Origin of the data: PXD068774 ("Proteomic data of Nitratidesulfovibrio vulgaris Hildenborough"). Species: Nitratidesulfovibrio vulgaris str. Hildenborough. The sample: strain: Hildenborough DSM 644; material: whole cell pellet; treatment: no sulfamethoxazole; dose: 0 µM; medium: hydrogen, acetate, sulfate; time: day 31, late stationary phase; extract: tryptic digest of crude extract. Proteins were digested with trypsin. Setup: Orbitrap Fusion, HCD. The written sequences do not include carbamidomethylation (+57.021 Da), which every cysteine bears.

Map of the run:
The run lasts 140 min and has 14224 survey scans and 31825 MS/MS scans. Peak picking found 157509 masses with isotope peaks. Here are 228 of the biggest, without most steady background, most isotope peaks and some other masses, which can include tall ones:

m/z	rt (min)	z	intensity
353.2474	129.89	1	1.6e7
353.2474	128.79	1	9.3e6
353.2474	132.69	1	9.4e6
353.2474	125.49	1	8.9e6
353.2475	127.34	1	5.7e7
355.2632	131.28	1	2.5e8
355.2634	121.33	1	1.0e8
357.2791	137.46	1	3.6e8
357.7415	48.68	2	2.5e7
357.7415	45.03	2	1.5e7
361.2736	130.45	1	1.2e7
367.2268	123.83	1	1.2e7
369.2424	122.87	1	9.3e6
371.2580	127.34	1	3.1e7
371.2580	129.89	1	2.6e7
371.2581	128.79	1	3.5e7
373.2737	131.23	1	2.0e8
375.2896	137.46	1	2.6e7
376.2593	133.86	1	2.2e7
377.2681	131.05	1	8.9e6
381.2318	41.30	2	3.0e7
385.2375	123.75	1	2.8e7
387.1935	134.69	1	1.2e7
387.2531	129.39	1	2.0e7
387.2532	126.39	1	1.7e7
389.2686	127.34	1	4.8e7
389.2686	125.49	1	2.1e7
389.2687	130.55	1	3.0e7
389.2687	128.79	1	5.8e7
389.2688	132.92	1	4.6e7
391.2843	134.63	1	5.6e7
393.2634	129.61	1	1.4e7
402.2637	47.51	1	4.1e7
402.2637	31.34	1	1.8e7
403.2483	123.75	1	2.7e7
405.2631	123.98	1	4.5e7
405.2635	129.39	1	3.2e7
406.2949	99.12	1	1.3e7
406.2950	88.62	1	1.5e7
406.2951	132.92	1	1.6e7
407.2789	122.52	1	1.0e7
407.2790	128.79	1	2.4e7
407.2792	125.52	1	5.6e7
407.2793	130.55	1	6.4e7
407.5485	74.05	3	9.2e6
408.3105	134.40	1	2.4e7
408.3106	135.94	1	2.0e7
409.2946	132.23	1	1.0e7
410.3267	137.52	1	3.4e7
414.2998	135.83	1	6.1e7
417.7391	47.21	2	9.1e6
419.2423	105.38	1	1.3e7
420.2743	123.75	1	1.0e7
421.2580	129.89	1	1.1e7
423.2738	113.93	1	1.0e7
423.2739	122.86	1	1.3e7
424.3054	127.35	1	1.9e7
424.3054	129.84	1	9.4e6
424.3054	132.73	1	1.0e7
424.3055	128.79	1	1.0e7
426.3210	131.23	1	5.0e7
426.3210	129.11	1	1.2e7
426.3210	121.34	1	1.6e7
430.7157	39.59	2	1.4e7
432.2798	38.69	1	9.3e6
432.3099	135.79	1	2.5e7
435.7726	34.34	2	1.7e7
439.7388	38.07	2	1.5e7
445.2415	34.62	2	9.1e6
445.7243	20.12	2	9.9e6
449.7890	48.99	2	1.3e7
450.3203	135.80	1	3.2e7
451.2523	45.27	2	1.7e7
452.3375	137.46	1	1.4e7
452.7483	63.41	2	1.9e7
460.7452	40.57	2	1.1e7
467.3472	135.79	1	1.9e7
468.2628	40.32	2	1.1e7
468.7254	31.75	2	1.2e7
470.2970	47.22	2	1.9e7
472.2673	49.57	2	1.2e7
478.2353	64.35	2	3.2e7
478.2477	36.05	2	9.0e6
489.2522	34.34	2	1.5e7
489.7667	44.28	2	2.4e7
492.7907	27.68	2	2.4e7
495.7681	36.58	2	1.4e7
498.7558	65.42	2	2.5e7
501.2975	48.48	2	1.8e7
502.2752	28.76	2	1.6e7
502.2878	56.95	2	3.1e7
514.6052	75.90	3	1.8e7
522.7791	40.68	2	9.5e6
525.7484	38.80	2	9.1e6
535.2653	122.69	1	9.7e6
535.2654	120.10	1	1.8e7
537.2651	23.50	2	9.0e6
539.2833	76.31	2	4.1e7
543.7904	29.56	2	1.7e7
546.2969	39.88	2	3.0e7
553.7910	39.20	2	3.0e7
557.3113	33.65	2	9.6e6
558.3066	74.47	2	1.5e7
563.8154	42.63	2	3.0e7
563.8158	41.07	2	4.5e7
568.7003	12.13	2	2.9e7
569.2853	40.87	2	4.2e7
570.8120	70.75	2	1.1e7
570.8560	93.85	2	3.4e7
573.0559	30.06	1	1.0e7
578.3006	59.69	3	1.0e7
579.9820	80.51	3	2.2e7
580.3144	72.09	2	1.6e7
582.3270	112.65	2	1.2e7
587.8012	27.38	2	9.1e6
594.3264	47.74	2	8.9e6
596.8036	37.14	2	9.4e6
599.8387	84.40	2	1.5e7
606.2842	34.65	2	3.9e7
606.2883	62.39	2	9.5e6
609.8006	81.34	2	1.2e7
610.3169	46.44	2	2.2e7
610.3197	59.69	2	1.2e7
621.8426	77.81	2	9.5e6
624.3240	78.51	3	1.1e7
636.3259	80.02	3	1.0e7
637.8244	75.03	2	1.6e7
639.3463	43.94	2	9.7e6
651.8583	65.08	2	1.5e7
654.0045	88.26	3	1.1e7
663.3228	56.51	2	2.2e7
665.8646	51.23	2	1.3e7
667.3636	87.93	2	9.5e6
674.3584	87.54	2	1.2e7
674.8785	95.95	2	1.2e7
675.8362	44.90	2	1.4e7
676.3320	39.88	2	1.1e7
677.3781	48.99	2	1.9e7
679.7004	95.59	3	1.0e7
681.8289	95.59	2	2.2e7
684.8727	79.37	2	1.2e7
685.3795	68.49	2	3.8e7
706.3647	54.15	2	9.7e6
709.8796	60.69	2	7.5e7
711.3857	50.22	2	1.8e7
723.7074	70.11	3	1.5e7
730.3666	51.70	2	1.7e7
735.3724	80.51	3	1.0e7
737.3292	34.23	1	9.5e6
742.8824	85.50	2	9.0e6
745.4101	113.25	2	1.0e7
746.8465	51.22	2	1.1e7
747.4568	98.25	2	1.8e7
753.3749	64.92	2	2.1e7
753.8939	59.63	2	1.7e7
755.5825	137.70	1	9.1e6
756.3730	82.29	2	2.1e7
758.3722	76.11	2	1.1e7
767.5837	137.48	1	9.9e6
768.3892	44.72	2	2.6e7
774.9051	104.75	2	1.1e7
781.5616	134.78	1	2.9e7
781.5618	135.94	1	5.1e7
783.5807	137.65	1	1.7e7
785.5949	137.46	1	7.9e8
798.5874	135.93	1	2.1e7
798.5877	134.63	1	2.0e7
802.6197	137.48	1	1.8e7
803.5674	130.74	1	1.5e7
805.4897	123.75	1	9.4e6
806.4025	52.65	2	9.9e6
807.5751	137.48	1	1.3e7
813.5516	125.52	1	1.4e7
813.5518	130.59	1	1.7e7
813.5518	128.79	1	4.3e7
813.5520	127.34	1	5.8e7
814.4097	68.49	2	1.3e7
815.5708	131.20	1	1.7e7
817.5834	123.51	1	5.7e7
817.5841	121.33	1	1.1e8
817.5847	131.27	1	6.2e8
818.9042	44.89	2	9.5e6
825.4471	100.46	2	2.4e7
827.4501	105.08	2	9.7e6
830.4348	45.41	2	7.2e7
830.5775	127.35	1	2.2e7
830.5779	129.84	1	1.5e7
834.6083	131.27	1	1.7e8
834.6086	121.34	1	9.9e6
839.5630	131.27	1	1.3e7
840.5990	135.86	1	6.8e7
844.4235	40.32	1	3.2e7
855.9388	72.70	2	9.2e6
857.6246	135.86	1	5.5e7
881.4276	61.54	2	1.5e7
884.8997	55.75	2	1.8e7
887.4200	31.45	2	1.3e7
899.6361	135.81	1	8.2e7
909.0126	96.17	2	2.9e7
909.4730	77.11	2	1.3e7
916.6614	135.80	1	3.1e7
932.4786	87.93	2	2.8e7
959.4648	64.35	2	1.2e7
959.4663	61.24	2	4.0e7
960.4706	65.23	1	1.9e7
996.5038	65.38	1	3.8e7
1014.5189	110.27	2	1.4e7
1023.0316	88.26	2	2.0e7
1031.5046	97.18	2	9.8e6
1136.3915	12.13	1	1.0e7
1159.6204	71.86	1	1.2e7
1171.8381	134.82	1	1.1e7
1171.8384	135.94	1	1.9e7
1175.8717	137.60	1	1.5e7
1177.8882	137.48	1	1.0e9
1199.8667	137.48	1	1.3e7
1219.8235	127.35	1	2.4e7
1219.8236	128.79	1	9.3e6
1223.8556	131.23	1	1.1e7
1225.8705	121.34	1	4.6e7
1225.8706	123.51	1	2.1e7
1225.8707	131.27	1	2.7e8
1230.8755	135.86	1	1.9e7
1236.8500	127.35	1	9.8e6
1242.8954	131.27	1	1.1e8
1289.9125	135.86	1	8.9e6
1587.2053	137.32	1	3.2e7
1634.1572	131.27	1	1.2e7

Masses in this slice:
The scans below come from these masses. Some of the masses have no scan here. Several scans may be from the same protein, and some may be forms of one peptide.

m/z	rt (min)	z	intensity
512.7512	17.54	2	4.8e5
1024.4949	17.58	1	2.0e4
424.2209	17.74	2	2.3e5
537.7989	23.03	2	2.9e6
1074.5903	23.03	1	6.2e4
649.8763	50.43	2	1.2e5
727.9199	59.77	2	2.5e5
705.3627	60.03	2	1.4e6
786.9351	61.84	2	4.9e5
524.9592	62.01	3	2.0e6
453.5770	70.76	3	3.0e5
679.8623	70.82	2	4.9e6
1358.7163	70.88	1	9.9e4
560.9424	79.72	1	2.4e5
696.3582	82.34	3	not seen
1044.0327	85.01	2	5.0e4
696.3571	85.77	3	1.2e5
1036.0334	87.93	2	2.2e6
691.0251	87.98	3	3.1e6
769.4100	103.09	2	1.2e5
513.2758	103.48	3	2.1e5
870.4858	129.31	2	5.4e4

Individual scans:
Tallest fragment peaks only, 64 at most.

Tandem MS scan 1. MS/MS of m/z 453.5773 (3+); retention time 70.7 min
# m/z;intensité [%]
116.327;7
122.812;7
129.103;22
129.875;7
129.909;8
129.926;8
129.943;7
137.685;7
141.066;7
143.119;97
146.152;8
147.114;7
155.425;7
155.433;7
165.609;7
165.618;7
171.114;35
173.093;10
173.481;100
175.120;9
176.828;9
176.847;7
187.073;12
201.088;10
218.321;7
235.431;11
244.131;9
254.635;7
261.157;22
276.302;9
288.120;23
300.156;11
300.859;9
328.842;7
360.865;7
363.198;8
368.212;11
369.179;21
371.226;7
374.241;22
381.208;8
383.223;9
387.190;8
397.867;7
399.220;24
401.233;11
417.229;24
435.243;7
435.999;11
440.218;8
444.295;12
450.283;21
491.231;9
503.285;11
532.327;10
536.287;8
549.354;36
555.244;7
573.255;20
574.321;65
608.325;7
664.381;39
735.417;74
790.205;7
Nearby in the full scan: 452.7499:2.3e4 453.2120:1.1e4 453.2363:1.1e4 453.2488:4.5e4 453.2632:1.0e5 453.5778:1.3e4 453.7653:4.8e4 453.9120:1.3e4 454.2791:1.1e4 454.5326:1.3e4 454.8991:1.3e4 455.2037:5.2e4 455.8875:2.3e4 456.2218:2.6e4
Candidate sequences: {"ADVTADIVAELNK": "99%"}
Source protein: Lipoprotein, putative (DVU_1537, Q72BU7)
What each peak is:
| m/z | ion |
|---|---|
| 147.114 | y1 +K |
| 261.157 | y2 +N |
| 374.241 | y3 +L |
| 503.285 | y4 +E |
| 574.321 | y5 +A |
| 187.073 | b2 +AD |
| 387.190 | b4 +VT |
| 573.255 | b6 +AD |
| 129.103 | y1-H2O |
| 244.131 | y2-NH3 |
| 369.179 | b4-H2O |
| 440.218 | b5-H2O |
| 555.244 | b6-H2O |
| 288.120 | internal-TAD |
| 300.156 | internal-ADI |

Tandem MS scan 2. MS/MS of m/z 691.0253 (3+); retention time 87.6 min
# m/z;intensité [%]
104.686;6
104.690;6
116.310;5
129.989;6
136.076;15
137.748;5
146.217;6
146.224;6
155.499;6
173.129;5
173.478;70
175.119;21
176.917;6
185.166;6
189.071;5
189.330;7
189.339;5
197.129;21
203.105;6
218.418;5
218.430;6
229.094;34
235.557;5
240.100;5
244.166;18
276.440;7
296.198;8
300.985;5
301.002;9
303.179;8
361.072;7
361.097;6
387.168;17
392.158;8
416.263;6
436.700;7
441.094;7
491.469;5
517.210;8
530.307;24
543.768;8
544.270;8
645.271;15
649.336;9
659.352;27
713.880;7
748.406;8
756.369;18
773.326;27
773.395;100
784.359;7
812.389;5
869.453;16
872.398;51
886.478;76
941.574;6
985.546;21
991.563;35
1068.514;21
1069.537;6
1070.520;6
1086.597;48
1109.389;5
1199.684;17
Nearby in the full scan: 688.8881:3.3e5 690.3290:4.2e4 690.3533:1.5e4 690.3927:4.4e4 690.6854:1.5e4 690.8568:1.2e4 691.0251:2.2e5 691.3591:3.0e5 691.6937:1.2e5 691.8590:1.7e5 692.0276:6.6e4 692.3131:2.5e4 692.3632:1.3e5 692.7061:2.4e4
Candidate sequences: {"MGAEQQQVITVLNENLQR": "99%"}
Source protein: Lipoprotein, putative (DVU_1537, Q72BU7)
What each peak is:
| m/z | ion |
|---|---|
| 175.119 | y1 +R |
| 303.179 | y2 +Q |
| 416.263 | y3 +L |
| 530.307 | y4 +N |
| 659.352 | y5 +E |
| 773.395 | y6 +N |
| 886.478 | y7 +L |
| 985.546 | y8 +V |
| 1086.597 | y9 +T |
| 1199.684 | y10 +I |
| 189.071 | b2 +MG |
| 517.210 | b5 +AEQ |
| 645.271 | b6 +Q |
| 773.326 | b7 +Q |
| 872.398 | b8 +V |
| 756.369 | y6-NH3 |
| 869.453 | y7-NH3 |
| 1068.514 | b10-H2O |

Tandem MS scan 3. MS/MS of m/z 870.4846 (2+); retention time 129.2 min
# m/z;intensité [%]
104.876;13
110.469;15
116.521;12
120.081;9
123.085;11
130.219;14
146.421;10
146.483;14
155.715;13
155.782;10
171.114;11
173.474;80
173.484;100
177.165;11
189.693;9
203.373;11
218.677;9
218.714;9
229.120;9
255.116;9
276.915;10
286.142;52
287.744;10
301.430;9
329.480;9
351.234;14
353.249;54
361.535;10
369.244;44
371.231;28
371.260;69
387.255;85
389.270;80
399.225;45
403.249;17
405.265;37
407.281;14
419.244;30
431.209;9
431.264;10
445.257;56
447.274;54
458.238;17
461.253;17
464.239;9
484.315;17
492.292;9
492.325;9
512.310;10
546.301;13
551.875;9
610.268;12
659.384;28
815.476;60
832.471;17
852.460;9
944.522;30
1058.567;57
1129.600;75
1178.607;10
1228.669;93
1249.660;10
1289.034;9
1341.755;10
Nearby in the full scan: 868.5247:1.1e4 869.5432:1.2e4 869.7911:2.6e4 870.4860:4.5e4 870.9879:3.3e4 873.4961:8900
Candidate sequences: {"GLDLIVANEGVLSVNAR": "99%"}
Source protein: Lipoprotein, putative (DVU_1537, Q72BU7)
What each peak is:
| m/z | ion |
|---|---|
| 546.301 | y5 |
| 659.384 | y6 +L |
| 815.476 | y8 +GV |
| 944.522 | y9 +E |
| 1058.567 | y10 +N |
| 1129.600 | y11 +A |
| 1228.669 | y12 +V |
| 1341.755 | y13 +I |
| 171.114 | b2 +GL |
| 286.142 | b3 +D |
| 399.225 | b4 +L |
| 512.310 | b5 +I |
| 371.231 | a4 |
| 484.315 | a5 |

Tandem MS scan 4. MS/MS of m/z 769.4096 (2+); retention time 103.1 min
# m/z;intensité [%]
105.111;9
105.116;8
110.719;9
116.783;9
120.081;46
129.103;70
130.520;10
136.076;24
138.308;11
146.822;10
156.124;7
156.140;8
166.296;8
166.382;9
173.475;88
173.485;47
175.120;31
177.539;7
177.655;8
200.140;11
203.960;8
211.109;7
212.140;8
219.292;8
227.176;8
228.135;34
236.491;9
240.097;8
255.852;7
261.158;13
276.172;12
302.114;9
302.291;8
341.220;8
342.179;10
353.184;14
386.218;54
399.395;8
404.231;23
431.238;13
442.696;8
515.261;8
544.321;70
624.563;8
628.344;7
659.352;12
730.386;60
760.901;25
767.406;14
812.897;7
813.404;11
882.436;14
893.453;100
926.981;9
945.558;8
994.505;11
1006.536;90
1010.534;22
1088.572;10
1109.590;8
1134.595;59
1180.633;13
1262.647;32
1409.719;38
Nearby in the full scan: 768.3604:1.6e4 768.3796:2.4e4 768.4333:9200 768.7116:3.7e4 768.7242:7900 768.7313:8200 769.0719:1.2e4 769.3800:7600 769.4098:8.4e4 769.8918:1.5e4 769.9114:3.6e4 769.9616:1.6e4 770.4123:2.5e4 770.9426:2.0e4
Candidate sequences: {"KFQQLYADLQQR": "99%"}
Source protein: Lipoprotein, putative (DVU_1537, Q72BU7)
What each peak is:
| m/z | ion |
|---|---|
| 175.120 | y1 +R |
| 431.238 | y3 +QQ |
| 544.321 | y4 +L |
| 659.352 | y5 +D |
| 730.386 | y6 +A |
| 893.453 | y7 +Y |
| 1006.536 | y8 +L |
| 1134.595 | y9 +Q |
| 1262.647 | y10 +Q |
| 1409.719 | y11 +F |
| 276.172 | b2 +KF |
| 404.231 | b3 +Q |
| 994.505 | b8 |
| 386.218 | b3-H2O |
| 515.261 | b4-NH3 |
| 628.344 | b5-NH3 |
| 760.901 | p-NH3++ |
| 120.081 | Imm-F |
| 136.076 | Imm-Y |

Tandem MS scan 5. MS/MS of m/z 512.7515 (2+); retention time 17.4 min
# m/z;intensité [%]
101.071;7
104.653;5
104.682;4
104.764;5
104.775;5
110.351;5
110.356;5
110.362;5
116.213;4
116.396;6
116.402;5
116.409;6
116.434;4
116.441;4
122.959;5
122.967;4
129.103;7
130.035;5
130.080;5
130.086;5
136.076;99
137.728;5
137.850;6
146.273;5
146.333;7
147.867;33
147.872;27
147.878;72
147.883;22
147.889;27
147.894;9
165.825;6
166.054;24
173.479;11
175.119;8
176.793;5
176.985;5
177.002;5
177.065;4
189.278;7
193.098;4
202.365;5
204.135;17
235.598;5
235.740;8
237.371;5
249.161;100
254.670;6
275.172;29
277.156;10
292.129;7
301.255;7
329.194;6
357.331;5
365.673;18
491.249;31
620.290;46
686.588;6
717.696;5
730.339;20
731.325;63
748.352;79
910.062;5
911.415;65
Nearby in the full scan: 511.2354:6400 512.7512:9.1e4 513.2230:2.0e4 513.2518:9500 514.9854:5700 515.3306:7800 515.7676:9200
Candidate sequences: {"IYQESEAGK": "99%"}
Source protein: Lipoprotein, putative (DVU_1537, Q72BU7)
What each peak is:
| m/z | ion |
|---|---|
| 204.135 | y2 +GK |
| 275.172 | y3 +A |
| 491.249 | y5 +SE |
| 620.290 | y6 +E |
| 748.352 | y7 +Q |
| 911.415 | y8 +Y |
| 277.156 | b2 +IY |
| 129.103 | y1-H2O |
| 130.086 | y1-NH3 |
| 730.339 | y7-H2O |
| 731.325 | y7-NH3 |
| 365.673 | y7-H2O++ |
| 249.161 | a2 |
| 292.129 | internal-YQ |
| 101.071 | Imm-Q |
| 136.076 | Imm-Y |

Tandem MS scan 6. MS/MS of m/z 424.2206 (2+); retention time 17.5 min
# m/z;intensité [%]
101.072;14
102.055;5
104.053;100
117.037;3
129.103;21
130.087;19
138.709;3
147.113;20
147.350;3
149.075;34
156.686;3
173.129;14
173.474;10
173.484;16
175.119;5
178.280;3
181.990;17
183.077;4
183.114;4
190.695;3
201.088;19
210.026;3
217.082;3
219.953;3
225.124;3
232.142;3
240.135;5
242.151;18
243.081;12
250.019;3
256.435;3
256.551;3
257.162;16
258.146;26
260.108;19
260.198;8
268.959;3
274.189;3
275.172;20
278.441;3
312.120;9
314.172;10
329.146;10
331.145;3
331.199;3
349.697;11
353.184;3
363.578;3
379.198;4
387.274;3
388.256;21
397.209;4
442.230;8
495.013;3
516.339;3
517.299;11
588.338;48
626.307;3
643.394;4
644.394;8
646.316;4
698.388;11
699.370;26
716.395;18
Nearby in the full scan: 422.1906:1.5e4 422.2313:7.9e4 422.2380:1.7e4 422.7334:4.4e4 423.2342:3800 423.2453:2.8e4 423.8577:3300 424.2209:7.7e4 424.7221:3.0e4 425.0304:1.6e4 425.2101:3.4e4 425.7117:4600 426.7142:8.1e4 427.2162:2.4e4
Candidate sequences: {"MQAELQK": "99%"}
Source protein: Lipoprotein, putative (DVU_1537, Q72BU7)
What each peak is:
| m/z | ion |
|---|---|
| 147.113 | y1 +K |
| 275.172 | y2 +Q |
| 388.256 | y3 +L |
| 517.299 | y4 +E |
| 588.338 | y5 +A |
| 716.395 | y6 +Q |
| 260.108 | b2 +MQ |
| 331.145 | b3 +A |
| 129.103 | y1-H2O |
| 130.087 | y1-NH3 |
| 257.162 | y2-H2O |
| 258.146 | y2-NH3 |
| 698.388 | y6-H2O |
| 699.370 | y6-NH3 |
| 349.697 | y6-H2O++ |
| 243.081 | b2-NH3 |
| 183.077 | internal-AE-H2O |
| 201.088 | internal-AE |
| 242.151 | internal-LQ |
| 314.172 | internal-AEL |
| 329.146 | internal-QAE |
| 442.230 | internal-QAEL |
| 101.072 | Imm-Q |
| 102.055 | Imm-E |
| 104.053 | Imm-M |

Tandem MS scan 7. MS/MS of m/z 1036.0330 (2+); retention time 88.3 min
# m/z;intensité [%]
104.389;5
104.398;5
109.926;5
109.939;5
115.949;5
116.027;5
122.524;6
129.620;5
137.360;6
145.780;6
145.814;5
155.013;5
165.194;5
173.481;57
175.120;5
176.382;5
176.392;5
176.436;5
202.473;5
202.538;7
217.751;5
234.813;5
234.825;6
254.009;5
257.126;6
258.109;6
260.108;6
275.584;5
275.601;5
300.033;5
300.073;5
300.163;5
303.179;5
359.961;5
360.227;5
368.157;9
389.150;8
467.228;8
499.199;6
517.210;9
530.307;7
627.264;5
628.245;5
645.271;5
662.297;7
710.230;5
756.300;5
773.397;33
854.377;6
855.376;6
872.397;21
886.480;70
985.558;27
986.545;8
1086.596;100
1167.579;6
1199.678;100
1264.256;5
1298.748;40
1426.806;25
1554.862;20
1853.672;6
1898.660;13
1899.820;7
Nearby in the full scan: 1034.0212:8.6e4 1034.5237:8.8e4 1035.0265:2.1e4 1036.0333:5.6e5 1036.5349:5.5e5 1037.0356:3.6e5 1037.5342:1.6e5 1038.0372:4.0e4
Same neutral mass as scan 2, at another charge. The peaks in common include scan 2's b8, y1, y2, y4, y6, y7, y9 and y10.
Candidate sequences: {"MGAEQQQVITVLNENLQR": "99%"}
Source protein: Lipoprotein, putative (DVU_1537, Q72BU7)
What each peak is:
| m/z | ion |
|---|---|
| 175.120 | y1 +R |
| 303.179 | y2 +Q |
| 530.307 | y4 +NL |
| 773.397 | y6 +NE |
| 886.480 | y7 +L |
| 1086.596 | y9 +TV |
| 1199.678 | y10 +I |
| 1298.748 | y11 +V |
| 1426.806 | y12 +Q |
| 1554.862 | y13 +Q |
| 260.108 | b3 +MGA |
| 389.150 | b4 +E |
| 517.210 | b5 +Q |
| 645.271 | b6 +Q |
| 872.397 | b8 +QV |
| 499.199 | b5-H2O |
| 627.264 | b6-H2O |
| 628.245 | b6-NH3 |
| 756.300 | b7-NH3 |
| 855.376 | b8-NH3 |
| 1167.579 | b11-H2O |
| 257.126 | internal-QQ |
| 258.109 | internal-EQ |

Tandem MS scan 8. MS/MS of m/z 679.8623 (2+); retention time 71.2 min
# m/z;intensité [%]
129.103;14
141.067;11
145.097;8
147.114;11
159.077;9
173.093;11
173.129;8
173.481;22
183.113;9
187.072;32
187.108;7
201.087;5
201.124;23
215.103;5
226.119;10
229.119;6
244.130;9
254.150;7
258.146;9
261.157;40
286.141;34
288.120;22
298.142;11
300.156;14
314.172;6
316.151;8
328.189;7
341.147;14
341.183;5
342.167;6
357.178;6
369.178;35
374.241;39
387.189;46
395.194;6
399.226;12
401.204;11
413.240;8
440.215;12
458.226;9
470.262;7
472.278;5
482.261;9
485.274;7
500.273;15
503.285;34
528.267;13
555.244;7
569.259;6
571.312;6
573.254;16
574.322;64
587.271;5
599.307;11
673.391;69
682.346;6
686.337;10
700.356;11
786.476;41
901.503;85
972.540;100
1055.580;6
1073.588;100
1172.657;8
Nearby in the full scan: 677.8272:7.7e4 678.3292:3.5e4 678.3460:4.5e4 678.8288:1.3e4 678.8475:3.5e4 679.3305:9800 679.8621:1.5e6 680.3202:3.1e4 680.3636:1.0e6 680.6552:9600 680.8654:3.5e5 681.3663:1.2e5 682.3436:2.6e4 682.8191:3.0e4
Same neutral mass as scan 1, in a different charge state and at about the same time. Shared peaks include scan 1's b2, b4, b6, y1, y2, y3, y4 and y5.
Candidate sequences: {"ADVTADIVAELNK": "99%"}
Source protein: Lipoprotein, putative (DVU_1537, Q72BU7)
What each peak is:
| m/z | ion |
|---|---|
| 147.114 | y1 +K |
| 261.157 | y2 +N |
| 374.241 | y3 +L |
| 503.285 | y4 +E |
| 574.322 | y5 +A |
| 673.391 | y6 +V |
| 786.476 | y7 +I |
| 901.503 | y8 +D |
| 972.540 | y9 +A |
| 1073.588 | y10 +T |
| 1172.657 | y11 +V |
| 187.072 | b2 +AD |
| 286.141 | b3 +V |
| 387.189 | b4 +T |
| 458.226 | b5 +A |
| 573.254 | b6 +D |
| 686.337 | b7 +I |
| 129.103 | y1-H2O |
| 244.130 | y2-NH3 |
| 485.274 | y4-H2O |
| 1055.580 | y10-H2O |
| 369.178 | b4-H2O |
| 440.215 | b5-H2O |
| 555.244 | b6-H2O |
| 159.077 | a2 |
| 258.146 | a3 |
| 145.097 | internal-TA-CO |
| 173.093 | internal-TA |
| 173.129 | internal-VT-CO |
| 183.113 | internal-VT-H2O |
| 187.108 | internal-DV-CO |
| 201.087 | internal-AE |
| 201.124 | internal-VT |
| 215.103 | internal-DV |
| 229.119 | internal-DI |
| 288.120 | internal-TAD |
| 298.142 | internal-DVT-H2O |
| 300.156 | internal-ADI |
| 314.172 | internal-AEL |
| 316.151 | internal-DVT |
| 328.189 | internal-DIV |
| 357.178 | internal-ELN |
| 399.226 | internal-ADIV |
| 401.204 | internal-TADI |
| 413.240 | internal-IVAE |

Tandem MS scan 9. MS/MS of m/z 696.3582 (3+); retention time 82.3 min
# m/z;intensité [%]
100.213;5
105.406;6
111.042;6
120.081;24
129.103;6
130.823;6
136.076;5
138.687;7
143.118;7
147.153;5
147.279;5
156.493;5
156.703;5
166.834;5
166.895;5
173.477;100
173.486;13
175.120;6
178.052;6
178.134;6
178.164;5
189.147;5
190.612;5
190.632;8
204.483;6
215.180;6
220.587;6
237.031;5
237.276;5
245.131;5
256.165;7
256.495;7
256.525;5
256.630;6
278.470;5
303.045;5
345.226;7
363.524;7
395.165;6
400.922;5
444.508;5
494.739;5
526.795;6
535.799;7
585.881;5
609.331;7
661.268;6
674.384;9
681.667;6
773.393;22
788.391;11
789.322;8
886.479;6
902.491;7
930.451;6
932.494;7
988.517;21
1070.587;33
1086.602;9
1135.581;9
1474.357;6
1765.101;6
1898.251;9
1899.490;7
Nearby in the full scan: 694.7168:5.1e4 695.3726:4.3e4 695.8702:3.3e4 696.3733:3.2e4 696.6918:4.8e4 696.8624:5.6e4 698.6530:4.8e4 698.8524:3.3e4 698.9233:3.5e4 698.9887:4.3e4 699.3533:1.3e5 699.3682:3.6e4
Against scan 2, the neutral mass is about 16.00 Da heavier. The peaks in common include scan 2's y1, y6, y7 and y9. Moved by the same mass: scan 2's b6 to 661.268, b7 to 789.322.
Candidate sequences: {"M[Oxidation]GAEQQQVITVLNENLQR": "90%"}
Source protein: Lipoprotein, putative (DVU_1537, Q72BU7)
What each peak is:
| m/z | ion |
|---|---|
| 175.120 | y1 +R |
| 773.393 | y6 |
| 886.479 | y7 +L |
| 1086.602 | y9 +TV |
| 661.268 | b6 |
| 789.322 | b7 +Q |

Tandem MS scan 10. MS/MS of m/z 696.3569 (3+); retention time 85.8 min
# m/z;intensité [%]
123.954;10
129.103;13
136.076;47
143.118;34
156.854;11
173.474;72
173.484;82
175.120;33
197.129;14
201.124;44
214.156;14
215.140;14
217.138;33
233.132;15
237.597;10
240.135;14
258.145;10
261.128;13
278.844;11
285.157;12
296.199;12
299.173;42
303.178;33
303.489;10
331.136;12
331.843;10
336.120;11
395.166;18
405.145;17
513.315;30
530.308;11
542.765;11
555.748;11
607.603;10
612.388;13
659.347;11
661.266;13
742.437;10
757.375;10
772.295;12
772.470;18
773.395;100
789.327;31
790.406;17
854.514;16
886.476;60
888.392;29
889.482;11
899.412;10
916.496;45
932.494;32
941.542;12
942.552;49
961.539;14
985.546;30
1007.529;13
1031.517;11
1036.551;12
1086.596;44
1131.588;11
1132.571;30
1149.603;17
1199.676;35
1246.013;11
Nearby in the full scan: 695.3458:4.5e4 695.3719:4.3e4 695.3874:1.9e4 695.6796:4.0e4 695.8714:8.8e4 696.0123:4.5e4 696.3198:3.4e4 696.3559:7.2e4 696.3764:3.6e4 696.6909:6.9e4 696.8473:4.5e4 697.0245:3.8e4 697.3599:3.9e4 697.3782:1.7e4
The same precursor as scan 9, but 3 min later. Shared peaks include scan 9's b6, b7, y1, y6, y7 and y9.
Candidate sequences: {"M[Oxidation]GAEQQQVITVLNENLQR": "99%"}
Source protein: Lipoprotein, putative (DVU_1537, Q72BU7)
What each peak is:
| m/z | ion |
|---|---|
| 175.120 | y1 +R |
| 303.178 | y2 +Q |
| 530.308 | y4 +NL |
| 659.347 | y5 +E |
| 773.395 | y6 +N |
| 886.476 | y7 +L |
| 985.546 | y8 +V |
| 1086.596 | y9 +T |
| 1199.676 | y10 +I |
| 405.145 | b4 |
| 661.266 | b6 +QQ |
| 789.327 | b7 +Q |
| 888.392 | b8 +V |
| 772.295 | b7-NH3 |
Another precursor seems to contribute: YDGLSLEVGPLAR (2+), giving b3 336.120, y5 513.315, y6 612.388, y8 854.514, y9 941.542

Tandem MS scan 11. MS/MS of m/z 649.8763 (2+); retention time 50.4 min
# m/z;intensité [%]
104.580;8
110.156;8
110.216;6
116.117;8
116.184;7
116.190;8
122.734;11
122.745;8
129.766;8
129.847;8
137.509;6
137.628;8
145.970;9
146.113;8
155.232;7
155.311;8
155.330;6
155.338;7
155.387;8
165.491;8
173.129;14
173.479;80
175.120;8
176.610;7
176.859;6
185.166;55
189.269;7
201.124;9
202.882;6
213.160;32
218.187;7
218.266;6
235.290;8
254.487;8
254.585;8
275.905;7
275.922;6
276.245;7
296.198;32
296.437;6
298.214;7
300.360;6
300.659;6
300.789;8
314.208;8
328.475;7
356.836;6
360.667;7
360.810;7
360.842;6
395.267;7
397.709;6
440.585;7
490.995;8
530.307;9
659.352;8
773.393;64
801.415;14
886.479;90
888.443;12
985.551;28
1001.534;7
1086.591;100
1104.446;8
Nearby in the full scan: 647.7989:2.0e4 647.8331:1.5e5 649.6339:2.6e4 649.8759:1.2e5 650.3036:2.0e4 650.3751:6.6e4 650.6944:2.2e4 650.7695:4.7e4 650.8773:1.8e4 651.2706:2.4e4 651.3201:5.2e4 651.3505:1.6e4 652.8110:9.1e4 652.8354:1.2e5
Compared with scan 7, this peptide measures about 772.31 Da lighter. Recurring here: scan 7's y1, y4, y6, y7 and y9.
Candidate sequences: {"VITVLNENLQR": "99%"}
Source protein: Lipoprotein, putative (DVU_1537, Q72BU7)
What each peak is:
| m/z | ion |
|---|---|
| 175.120 | y1 +R |
| 530.307 | y4 +NLQ |
| 659.352 | y5 +E |
| 773.393 | y6 +N |
| 886.479 | y7 +L |
| 985.551 | y8 +V |
| 1086.591 | y9 +T |
| 213.160 | b2 +VI |
| 314.208 | b3 +T |
| 296.198 | b3-H2O |
| 395.267 | b4-H2O |
| 185.166 | a2 |
| 173.129 | internal-TV-CO |
| 201.124 | internal-TV |

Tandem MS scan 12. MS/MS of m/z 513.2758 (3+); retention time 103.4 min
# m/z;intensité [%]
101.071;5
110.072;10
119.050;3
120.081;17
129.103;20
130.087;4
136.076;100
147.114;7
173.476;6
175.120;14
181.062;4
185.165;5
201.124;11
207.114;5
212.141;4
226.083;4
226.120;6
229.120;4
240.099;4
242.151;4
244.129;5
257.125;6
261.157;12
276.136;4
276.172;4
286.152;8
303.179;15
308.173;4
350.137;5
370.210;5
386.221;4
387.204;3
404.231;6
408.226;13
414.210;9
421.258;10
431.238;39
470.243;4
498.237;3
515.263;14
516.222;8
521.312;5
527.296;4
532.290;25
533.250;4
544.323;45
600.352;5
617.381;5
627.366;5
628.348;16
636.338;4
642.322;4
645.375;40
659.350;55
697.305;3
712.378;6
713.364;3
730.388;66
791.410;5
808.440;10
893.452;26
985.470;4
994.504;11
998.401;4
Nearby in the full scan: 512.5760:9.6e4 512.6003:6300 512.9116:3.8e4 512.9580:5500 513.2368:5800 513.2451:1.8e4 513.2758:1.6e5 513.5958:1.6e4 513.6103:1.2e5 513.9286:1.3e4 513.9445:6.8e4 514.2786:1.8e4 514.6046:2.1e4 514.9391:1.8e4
Same neutral mass as scan 4, at another charge and at about the same time. Recurring here: that scan's b3, b8, y1, y3, y4, y5, y6 and y7.
Candidate sequences: {"KFQQLYADLQQR": "99%"}
Source protein: Lipoprotein, putative (DVU_1537, Q72BU7)
What each peak is:
| m/z | ion |
|---|---|
| 175.120 | y1 +R |
| 303.179 | y2 +Q |
| 431.238 | y3 +Q |
| 544.323 | y4 +L |
| 659.350 | y5 +D |
| 730.388 | y6 +A |
| 893.452 | y7 +Y |
| 276.172 | b2 +KF |
| 404.231 | b3 +Q |
| 532.290 | b4 +Q |
| 645.375 | b5 +L |
| 808.440 | b6 +Y |
| 994.504 | b8 +AD |
| 286.152 | y2-NH3 |
| 414.210 | y3-NH3 |
| 527.296 | y4-NH3 |
| 642.322 | y5-NH3 |
| 712.378 | y6-H2O |
| 713.364 | y6-NH3 |
| 386.221 | b3-H2O |
| 387.204 | b3-NH3 |
| 515.263 | b4-NH3 |
| 627.366 | b5-H2O |
| 628.348 | b5-NH3 |
| 791.410 | b6-NH3 |
| 617.381 | a5 |
| 201.124 | internal-DL-CO |
| 229.120 | internal-DL |
| 242.151 | internal-QL |
| 257.125 | internal-QQ |
| 276.136 | internal-FQ |
| 350.137 | internal-YAD |
| 370.210 | internal-QQL |
| 101.071 | Imm-Q |
| 120.081 | Imm-F |
| 136.076 | Imm-Y |

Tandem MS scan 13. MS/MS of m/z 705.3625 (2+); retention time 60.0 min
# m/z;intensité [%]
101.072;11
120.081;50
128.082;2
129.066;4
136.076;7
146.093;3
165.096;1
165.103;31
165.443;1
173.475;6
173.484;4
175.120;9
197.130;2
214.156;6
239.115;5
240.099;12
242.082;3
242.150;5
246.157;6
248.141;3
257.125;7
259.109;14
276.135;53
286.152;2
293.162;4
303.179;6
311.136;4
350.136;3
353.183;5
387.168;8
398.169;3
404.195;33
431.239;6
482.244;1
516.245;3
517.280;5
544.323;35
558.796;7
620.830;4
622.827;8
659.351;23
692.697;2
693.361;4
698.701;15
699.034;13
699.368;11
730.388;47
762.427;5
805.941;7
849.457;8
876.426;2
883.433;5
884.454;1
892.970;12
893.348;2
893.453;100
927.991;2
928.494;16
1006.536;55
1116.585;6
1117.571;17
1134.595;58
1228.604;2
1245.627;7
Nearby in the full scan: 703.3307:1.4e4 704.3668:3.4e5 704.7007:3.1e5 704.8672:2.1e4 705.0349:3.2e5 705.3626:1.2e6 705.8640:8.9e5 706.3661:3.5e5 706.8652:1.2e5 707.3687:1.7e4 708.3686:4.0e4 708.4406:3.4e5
Relative to scan 4, the neutral mass is about 128.09 Da lighter. The peaks in common include scan 4's y1, y3, y4, y5, y6, y7, y8 and y9. Moved by the same mass: scan 4's b3 to 276.135 (b2 here).
Candidate sequences: {"FQQLYADLQQR": "99%"}
Source protein: Lipoprotein, putative (DVU_1537, Q72BU7)
What each peak is:
| m/z | ion |
|---|---|
| 175.120 | y1 +R |
| 303.179 | y2 +Q |
| 431.239 | y3 +Q |
| 544.323 | y4 +L |
| 659.351 | y5 +D |
| 730.388 | y6 +A |
| 893.453 | y7 +Y |
| 1006.536 | y8 +L |
| 1134.595 | y9 +Q |
| 276.135 | b2 +FQ |
| 404.195 | b3 +Q |
| 517.280 | b4 +L |
| 286.152 | y2-NH3 |
| 876.426 | y7-NH3 |
| 1116.585 | y9-H2O |
| 1117.571 | y9-NH3 |
| 558.796 | y9-H2O++ |
| 1245.627 | y10-NH3 |
| 622.827 | y10-H2O++ |
| 259.109 | b2-NH3 |
| 387.168 | b3-NH3 |
| 248.141 | a2 |
| 214.156 | internal-QL-CO |
| 242.150 | internal-QL |
| 257.125 | internal-QQ |
| 350.136 | internal-YAD |
| 101.072 | Imm-Q |
| 120.081 | Imm-F |
| 136.076 | Imm-Y |

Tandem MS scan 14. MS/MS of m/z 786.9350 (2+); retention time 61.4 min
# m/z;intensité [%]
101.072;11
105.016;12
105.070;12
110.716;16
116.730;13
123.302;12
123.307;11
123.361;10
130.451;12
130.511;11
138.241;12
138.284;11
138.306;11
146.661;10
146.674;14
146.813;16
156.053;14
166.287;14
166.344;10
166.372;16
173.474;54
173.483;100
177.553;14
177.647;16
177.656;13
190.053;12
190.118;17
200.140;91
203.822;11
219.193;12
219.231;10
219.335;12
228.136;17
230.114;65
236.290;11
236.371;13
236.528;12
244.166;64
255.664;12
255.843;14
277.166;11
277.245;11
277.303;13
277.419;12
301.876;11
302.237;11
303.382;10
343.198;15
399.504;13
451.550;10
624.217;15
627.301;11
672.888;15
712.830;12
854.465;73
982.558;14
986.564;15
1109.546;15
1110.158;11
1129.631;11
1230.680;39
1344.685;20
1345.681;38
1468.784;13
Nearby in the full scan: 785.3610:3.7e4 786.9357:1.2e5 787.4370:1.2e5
Candidate sequences: {"TQITFKPIEAEAPK": "90%"}
Source protein: Lipoprotein, putative (DVU_1537, Q72BU7)
What each peak is:
| m/z | ion |
|---|---|
| 244.166 | y2 +PK |
| 854.465 | y8 |
| 982.558 | y9 +K |
| 1230.680 | y11 +TF |
| 230.114 | b2 +TQ |
| 343.198 | b3 +I |
| 1129.631 | b10 |
| 627.301 | y6-NH3 |
| 101.072 | Imm-Q |

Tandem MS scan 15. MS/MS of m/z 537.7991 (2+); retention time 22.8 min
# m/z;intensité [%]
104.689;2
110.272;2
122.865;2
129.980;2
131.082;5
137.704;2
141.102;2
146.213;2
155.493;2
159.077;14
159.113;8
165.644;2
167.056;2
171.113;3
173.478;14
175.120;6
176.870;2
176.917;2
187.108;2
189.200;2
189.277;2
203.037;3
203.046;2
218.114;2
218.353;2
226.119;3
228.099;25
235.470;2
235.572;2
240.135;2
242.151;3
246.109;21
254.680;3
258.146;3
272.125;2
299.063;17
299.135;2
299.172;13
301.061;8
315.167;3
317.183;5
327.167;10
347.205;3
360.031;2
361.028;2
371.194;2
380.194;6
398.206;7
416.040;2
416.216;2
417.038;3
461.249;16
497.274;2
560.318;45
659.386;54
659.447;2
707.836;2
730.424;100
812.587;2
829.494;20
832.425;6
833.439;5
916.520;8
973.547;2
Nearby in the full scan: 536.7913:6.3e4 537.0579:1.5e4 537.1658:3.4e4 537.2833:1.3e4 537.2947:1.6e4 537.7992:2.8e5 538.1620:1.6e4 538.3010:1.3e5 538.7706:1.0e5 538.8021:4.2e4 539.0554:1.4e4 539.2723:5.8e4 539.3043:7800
Candidate sequences: {"TGSVAVVNTAR": "99%"}
Source protein: Lipoprotein, putative (DVU_1537, Q72BU7)
What each peak is:
| m/z | ion |
|---|---|
| 175.120 | y1 +R |
| 347.205 | y3 +TA |
| 461.249 | y4 +N |
| 560.318 | y5 +V |
| 659.386 | y6 +V |
| 730.424 | y7 +A |
| 829.494 | y8 +V |
| 916.520 | y9 +S |
| 973.547 | y10 +G |
| 159.077 | b2 +TG |
| 246.109 | b3 +S |
| 416.216 | b5 +VA |
| 228.099 | b3-H2O |
| 327.167 | b4-H2O |
| 398.206 | b5-H2O |
| 497.274 | b6-H2O |
| 131.082 | a2 |
| 218.114 | a3 |
| 159.113 | internal-SV-CO |
| 171.113 | internal-VA |
| 187.108 | internal-SV |
| 240.135 | internal-SVA-H2O |
| 258.146 | internal-SVA |
| 315.167 | internal-VNT |

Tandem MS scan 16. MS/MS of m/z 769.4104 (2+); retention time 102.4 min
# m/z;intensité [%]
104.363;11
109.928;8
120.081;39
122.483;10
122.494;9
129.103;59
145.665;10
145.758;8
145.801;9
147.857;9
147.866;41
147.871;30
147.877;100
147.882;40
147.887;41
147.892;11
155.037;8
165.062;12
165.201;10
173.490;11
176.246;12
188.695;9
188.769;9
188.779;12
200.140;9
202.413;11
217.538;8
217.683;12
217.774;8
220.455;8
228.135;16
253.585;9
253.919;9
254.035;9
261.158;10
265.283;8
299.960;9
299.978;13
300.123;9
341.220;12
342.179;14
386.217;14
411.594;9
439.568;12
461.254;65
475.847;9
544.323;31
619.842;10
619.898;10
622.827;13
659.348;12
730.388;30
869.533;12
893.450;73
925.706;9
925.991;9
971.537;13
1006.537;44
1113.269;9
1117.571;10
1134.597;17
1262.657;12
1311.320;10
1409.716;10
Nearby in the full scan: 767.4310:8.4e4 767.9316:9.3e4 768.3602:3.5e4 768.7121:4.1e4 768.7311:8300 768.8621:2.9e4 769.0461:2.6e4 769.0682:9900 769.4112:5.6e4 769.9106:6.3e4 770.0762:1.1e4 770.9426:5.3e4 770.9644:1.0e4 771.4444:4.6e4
Same neutral mass as scan 12, in a different charge state. The peaks in common include scan 12's y4, y5, y6 and y7.
Candidate sequences: {"KFQQLYADLQQR": "99%"}
Source protein: Lipoprotein, putative (DVU_1537, Q72BU7)
What each peak is:
| m/z | ion |
|---|---|
| 544.323 | y4 |
| 659.348 | y5 +D |
| 730.388 | y6 +A |
| 893.450 | y7 +Y |
| 1006.537 | y8 +L |
| 1134.597 | y9 +Q |
| 1262.657 | y10 +Q |
| 1409.716 | y11 +F |
| 1117.571 | y9-NH3 |
| 622.827 | y10-H2O++ |
| 386.217 | b3-H2O |
| 120.081 | Imm-F |

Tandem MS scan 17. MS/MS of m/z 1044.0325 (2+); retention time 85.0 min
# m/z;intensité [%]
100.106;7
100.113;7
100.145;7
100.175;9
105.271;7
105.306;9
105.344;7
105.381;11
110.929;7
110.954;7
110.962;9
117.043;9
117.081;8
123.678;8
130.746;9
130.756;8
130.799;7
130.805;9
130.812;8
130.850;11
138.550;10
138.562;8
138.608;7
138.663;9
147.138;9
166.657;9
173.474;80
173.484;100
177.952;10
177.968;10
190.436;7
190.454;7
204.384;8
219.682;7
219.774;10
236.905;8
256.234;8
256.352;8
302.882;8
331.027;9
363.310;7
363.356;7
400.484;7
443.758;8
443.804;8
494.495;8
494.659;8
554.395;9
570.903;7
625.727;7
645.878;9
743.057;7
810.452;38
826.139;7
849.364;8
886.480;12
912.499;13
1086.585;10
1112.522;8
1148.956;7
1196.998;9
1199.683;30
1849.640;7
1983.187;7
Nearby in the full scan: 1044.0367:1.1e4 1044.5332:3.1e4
Same neutral mass as scan 10, at another charge. Shared peaks include that scan's y7, y9 and y10.
Candidate sequences: {"M[Oxidation]GAEQQQVITVLNENLQR": "60%"}
Source protein: Lipoprotein, putative (DVU_1537, Q72BU7), if the peptide is right
What each peak is:
| m/z | ion |
|---|---|
| 886.480 | y7 |
| 1086.585 | y9 +TV |
| 1199.683 | y10 +I |

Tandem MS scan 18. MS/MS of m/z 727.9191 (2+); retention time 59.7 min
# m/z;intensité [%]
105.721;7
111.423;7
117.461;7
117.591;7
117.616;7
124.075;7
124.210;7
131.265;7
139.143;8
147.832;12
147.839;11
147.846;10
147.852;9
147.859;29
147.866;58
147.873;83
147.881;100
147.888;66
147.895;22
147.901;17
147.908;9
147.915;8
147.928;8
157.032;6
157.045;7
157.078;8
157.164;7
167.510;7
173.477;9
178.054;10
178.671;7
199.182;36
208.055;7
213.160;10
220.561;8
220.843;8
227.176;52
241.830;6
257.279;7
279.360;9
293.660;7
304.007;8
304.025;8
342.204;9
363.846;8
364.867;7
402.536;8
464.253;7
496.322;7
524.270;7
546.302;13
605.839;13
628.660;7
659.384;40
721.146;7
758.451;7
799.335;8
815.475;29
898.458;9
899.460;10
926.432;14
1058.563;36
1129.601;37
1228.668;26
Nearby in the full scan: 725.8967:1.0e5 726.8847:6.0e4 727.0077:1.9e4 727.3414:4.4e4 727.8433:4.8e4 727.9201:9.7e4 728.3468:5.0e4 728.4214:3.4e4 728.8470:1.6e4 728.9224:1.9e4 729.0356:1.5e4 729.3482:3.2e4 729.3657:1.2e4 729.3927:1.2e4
Against scan 3, this peptide measures about 285.13 Da lighter. The peaks in common include scan 3's y5, y6, y8, y10, y11 and y12. Moved by the same mass: that scan's b5 to 227.176 (b2 here).
Candidate sequences: {"LIVANEGVLSVNAR": "99%"}
Source protein: Lipoprotein, putative (DVU_1537, Q72BU7)
What each peak is:
| m/z | ion |
|---|---|
| 546.302 | y5 |
| 659.384 | y6 +L |
| 758.451 | y7 +V |
| 815.475 | y8 +G |
| 1058.563 | y10 +NE |
| 1129.601 | y11 +A |
| 1228.668 | y12 +V |
| 227.176 | b2 +LI |
| 464.253 | y9-NH3++ |
| 605.839 | y12-H2O++ |
| 199.182 | a2 |

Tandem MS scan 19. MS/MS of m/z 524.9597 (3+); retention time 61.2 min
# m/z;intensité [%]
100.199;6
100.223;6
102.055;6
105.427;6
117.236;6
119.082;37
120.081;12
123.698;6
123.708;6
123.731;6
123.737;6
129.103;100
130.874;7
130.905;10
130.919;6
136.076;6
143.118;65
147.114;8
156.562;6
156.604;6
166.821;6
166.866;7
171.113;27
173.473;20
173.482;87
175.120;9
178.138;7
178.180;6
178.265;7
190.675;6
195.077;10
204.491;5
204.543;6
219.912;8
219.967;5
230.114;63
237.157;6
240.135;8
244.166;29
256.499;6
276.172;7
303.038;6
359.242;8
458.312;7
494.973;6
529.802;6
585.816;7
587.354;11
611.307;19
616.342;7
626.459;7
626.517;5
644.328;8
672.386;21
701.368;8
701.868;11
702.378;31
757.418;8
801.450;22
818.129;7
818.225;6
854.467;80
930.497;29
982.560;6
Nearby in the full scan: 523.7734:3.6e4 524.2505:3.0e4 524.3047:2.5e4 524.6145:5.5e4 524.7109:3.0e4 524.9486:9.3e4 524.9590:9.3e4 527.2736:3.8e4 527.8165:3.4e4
Same neutral mass as scan 14, at another charge and at about the same time. Shared peaks include that scan's b2, y2, y8 and y9.
Candidate sequences: {"TQITFKPIEAEAPK": "99%"}
Source protein: Lipoprotein, putative (DVU_1537, Q72BU7)
What each peak is:
| m/z | ion |
|---|---|
| 147.114 | y1 +K |
| 244.166 | y2 +P |
| 644.328 | y6 |
| 757.418 | y7 +I |
| 854.467 | y8 +P |
| 982.560 | y9 +K |
| 672.386 | y12++ +ITF |
| 230.114 | b2 +TQ |
| 529.802 | b9++ |
| 129.103 | y1-H2O |
| 702.378 | b6-NH3 |
| 611.307 | internal-PIEAEA |
| 102.055 | Imm-E |
| 120.081 | Imm-F |
Another precursor seems to contribute: AVVDEKEVDEVIAR (3+), giving b2 171.113, y1 175.120, y3 359.242, y4 458.312, y5 587.354, y7 801.450, y8 930.497

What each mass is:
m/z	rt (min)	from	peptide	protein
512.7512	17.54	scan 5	IYQESEAGK	Lipoprotein, putative (Q72BU7)
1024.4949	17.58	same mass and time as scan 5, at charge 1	IYQESEAGK	Lipoprotein, putative (Q72BU7)
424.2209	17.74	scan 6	MQAELQK	Lipoprotein, putative (Q72BU7)
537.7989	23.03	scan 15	TGSVAVVNTAR	Lipoprotein, putative (Q72BU7)
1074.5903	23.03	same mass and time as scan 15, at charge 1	TGSVAVVNTAR	Lipoprotein, putative (Q72BU7)
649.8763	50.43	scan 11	VITVLNENLQR	Lipoprotein, putative (Q72BU7)
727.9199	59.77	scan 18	LIVANEGVLSVNAR	Lipoprotein, putative (Q72BU7)
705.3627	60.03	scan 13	FQQLYADLQQR	Lipoprotein, putative (Q72BU7)
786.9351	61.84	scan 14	TQITFKPIEAEAPK	Lipoprotein, putative (Q72BU7)
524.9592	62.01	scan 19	TQITFKPIEAEAPK	Lipoprotein, putative (Q72BU7)
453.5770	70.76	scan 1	ADVTADIVAELNK	Lipoprotein, putative (Q72BU7)
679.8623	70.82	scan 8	ADVTADIVAELNK	Lipoprotein, putative (Q72BU7)
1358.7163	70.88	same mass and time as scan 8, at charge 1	ADVTADIVAELNK	Lipoprotein, putative (Q72BU7)
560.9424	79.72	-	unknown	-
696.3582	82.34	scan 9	M[Oxidation]GAEQQQVITVLNENLQR	Lipoprotein, putative (Q72BU7)
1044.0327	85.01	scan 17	M[Oxidation]GAEQQQVITVLNENLQR (uncertain)	Lipoprotein, putative (Q72BU7), if the peptide is right
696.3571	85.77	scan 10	M[Oxidation]GAEQQQVITVLNENLQR	Lipoprotein, putative (Q72BU7)
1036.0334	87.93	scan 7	MGAEQQQVITVLNENLQR	Lipoprotein, putative (Q72BU7)
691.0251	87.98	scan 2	MGAEQQQVITVLNENLQR	Lipoprotein, putative (Q72BU7)
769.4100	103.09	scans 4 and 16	KFQQLYADLQQR	Lipoprotein, putative (Q72BU7)
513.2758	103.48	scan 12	KFQQLYADLQQR	Lipoprotein, putative (Q72BU7)
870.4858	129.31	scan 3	GLDLIVANEGVLSVNAR	Lipoprotein, putative (Q72BU7)

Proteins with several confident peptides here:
- Scans 1, 2, 3, 4, 5, 6, 7, 8, 9, 10, 11, 12, 13, 14, 15, 16, 18 and 19: 11 peptides of Lipoprotein, putative (DVU_1537, Q72BU7). These scans cover residues 26-45, 65-71, 80-109 and 119-162 of its 188 residues. Scan 17 may belong here too.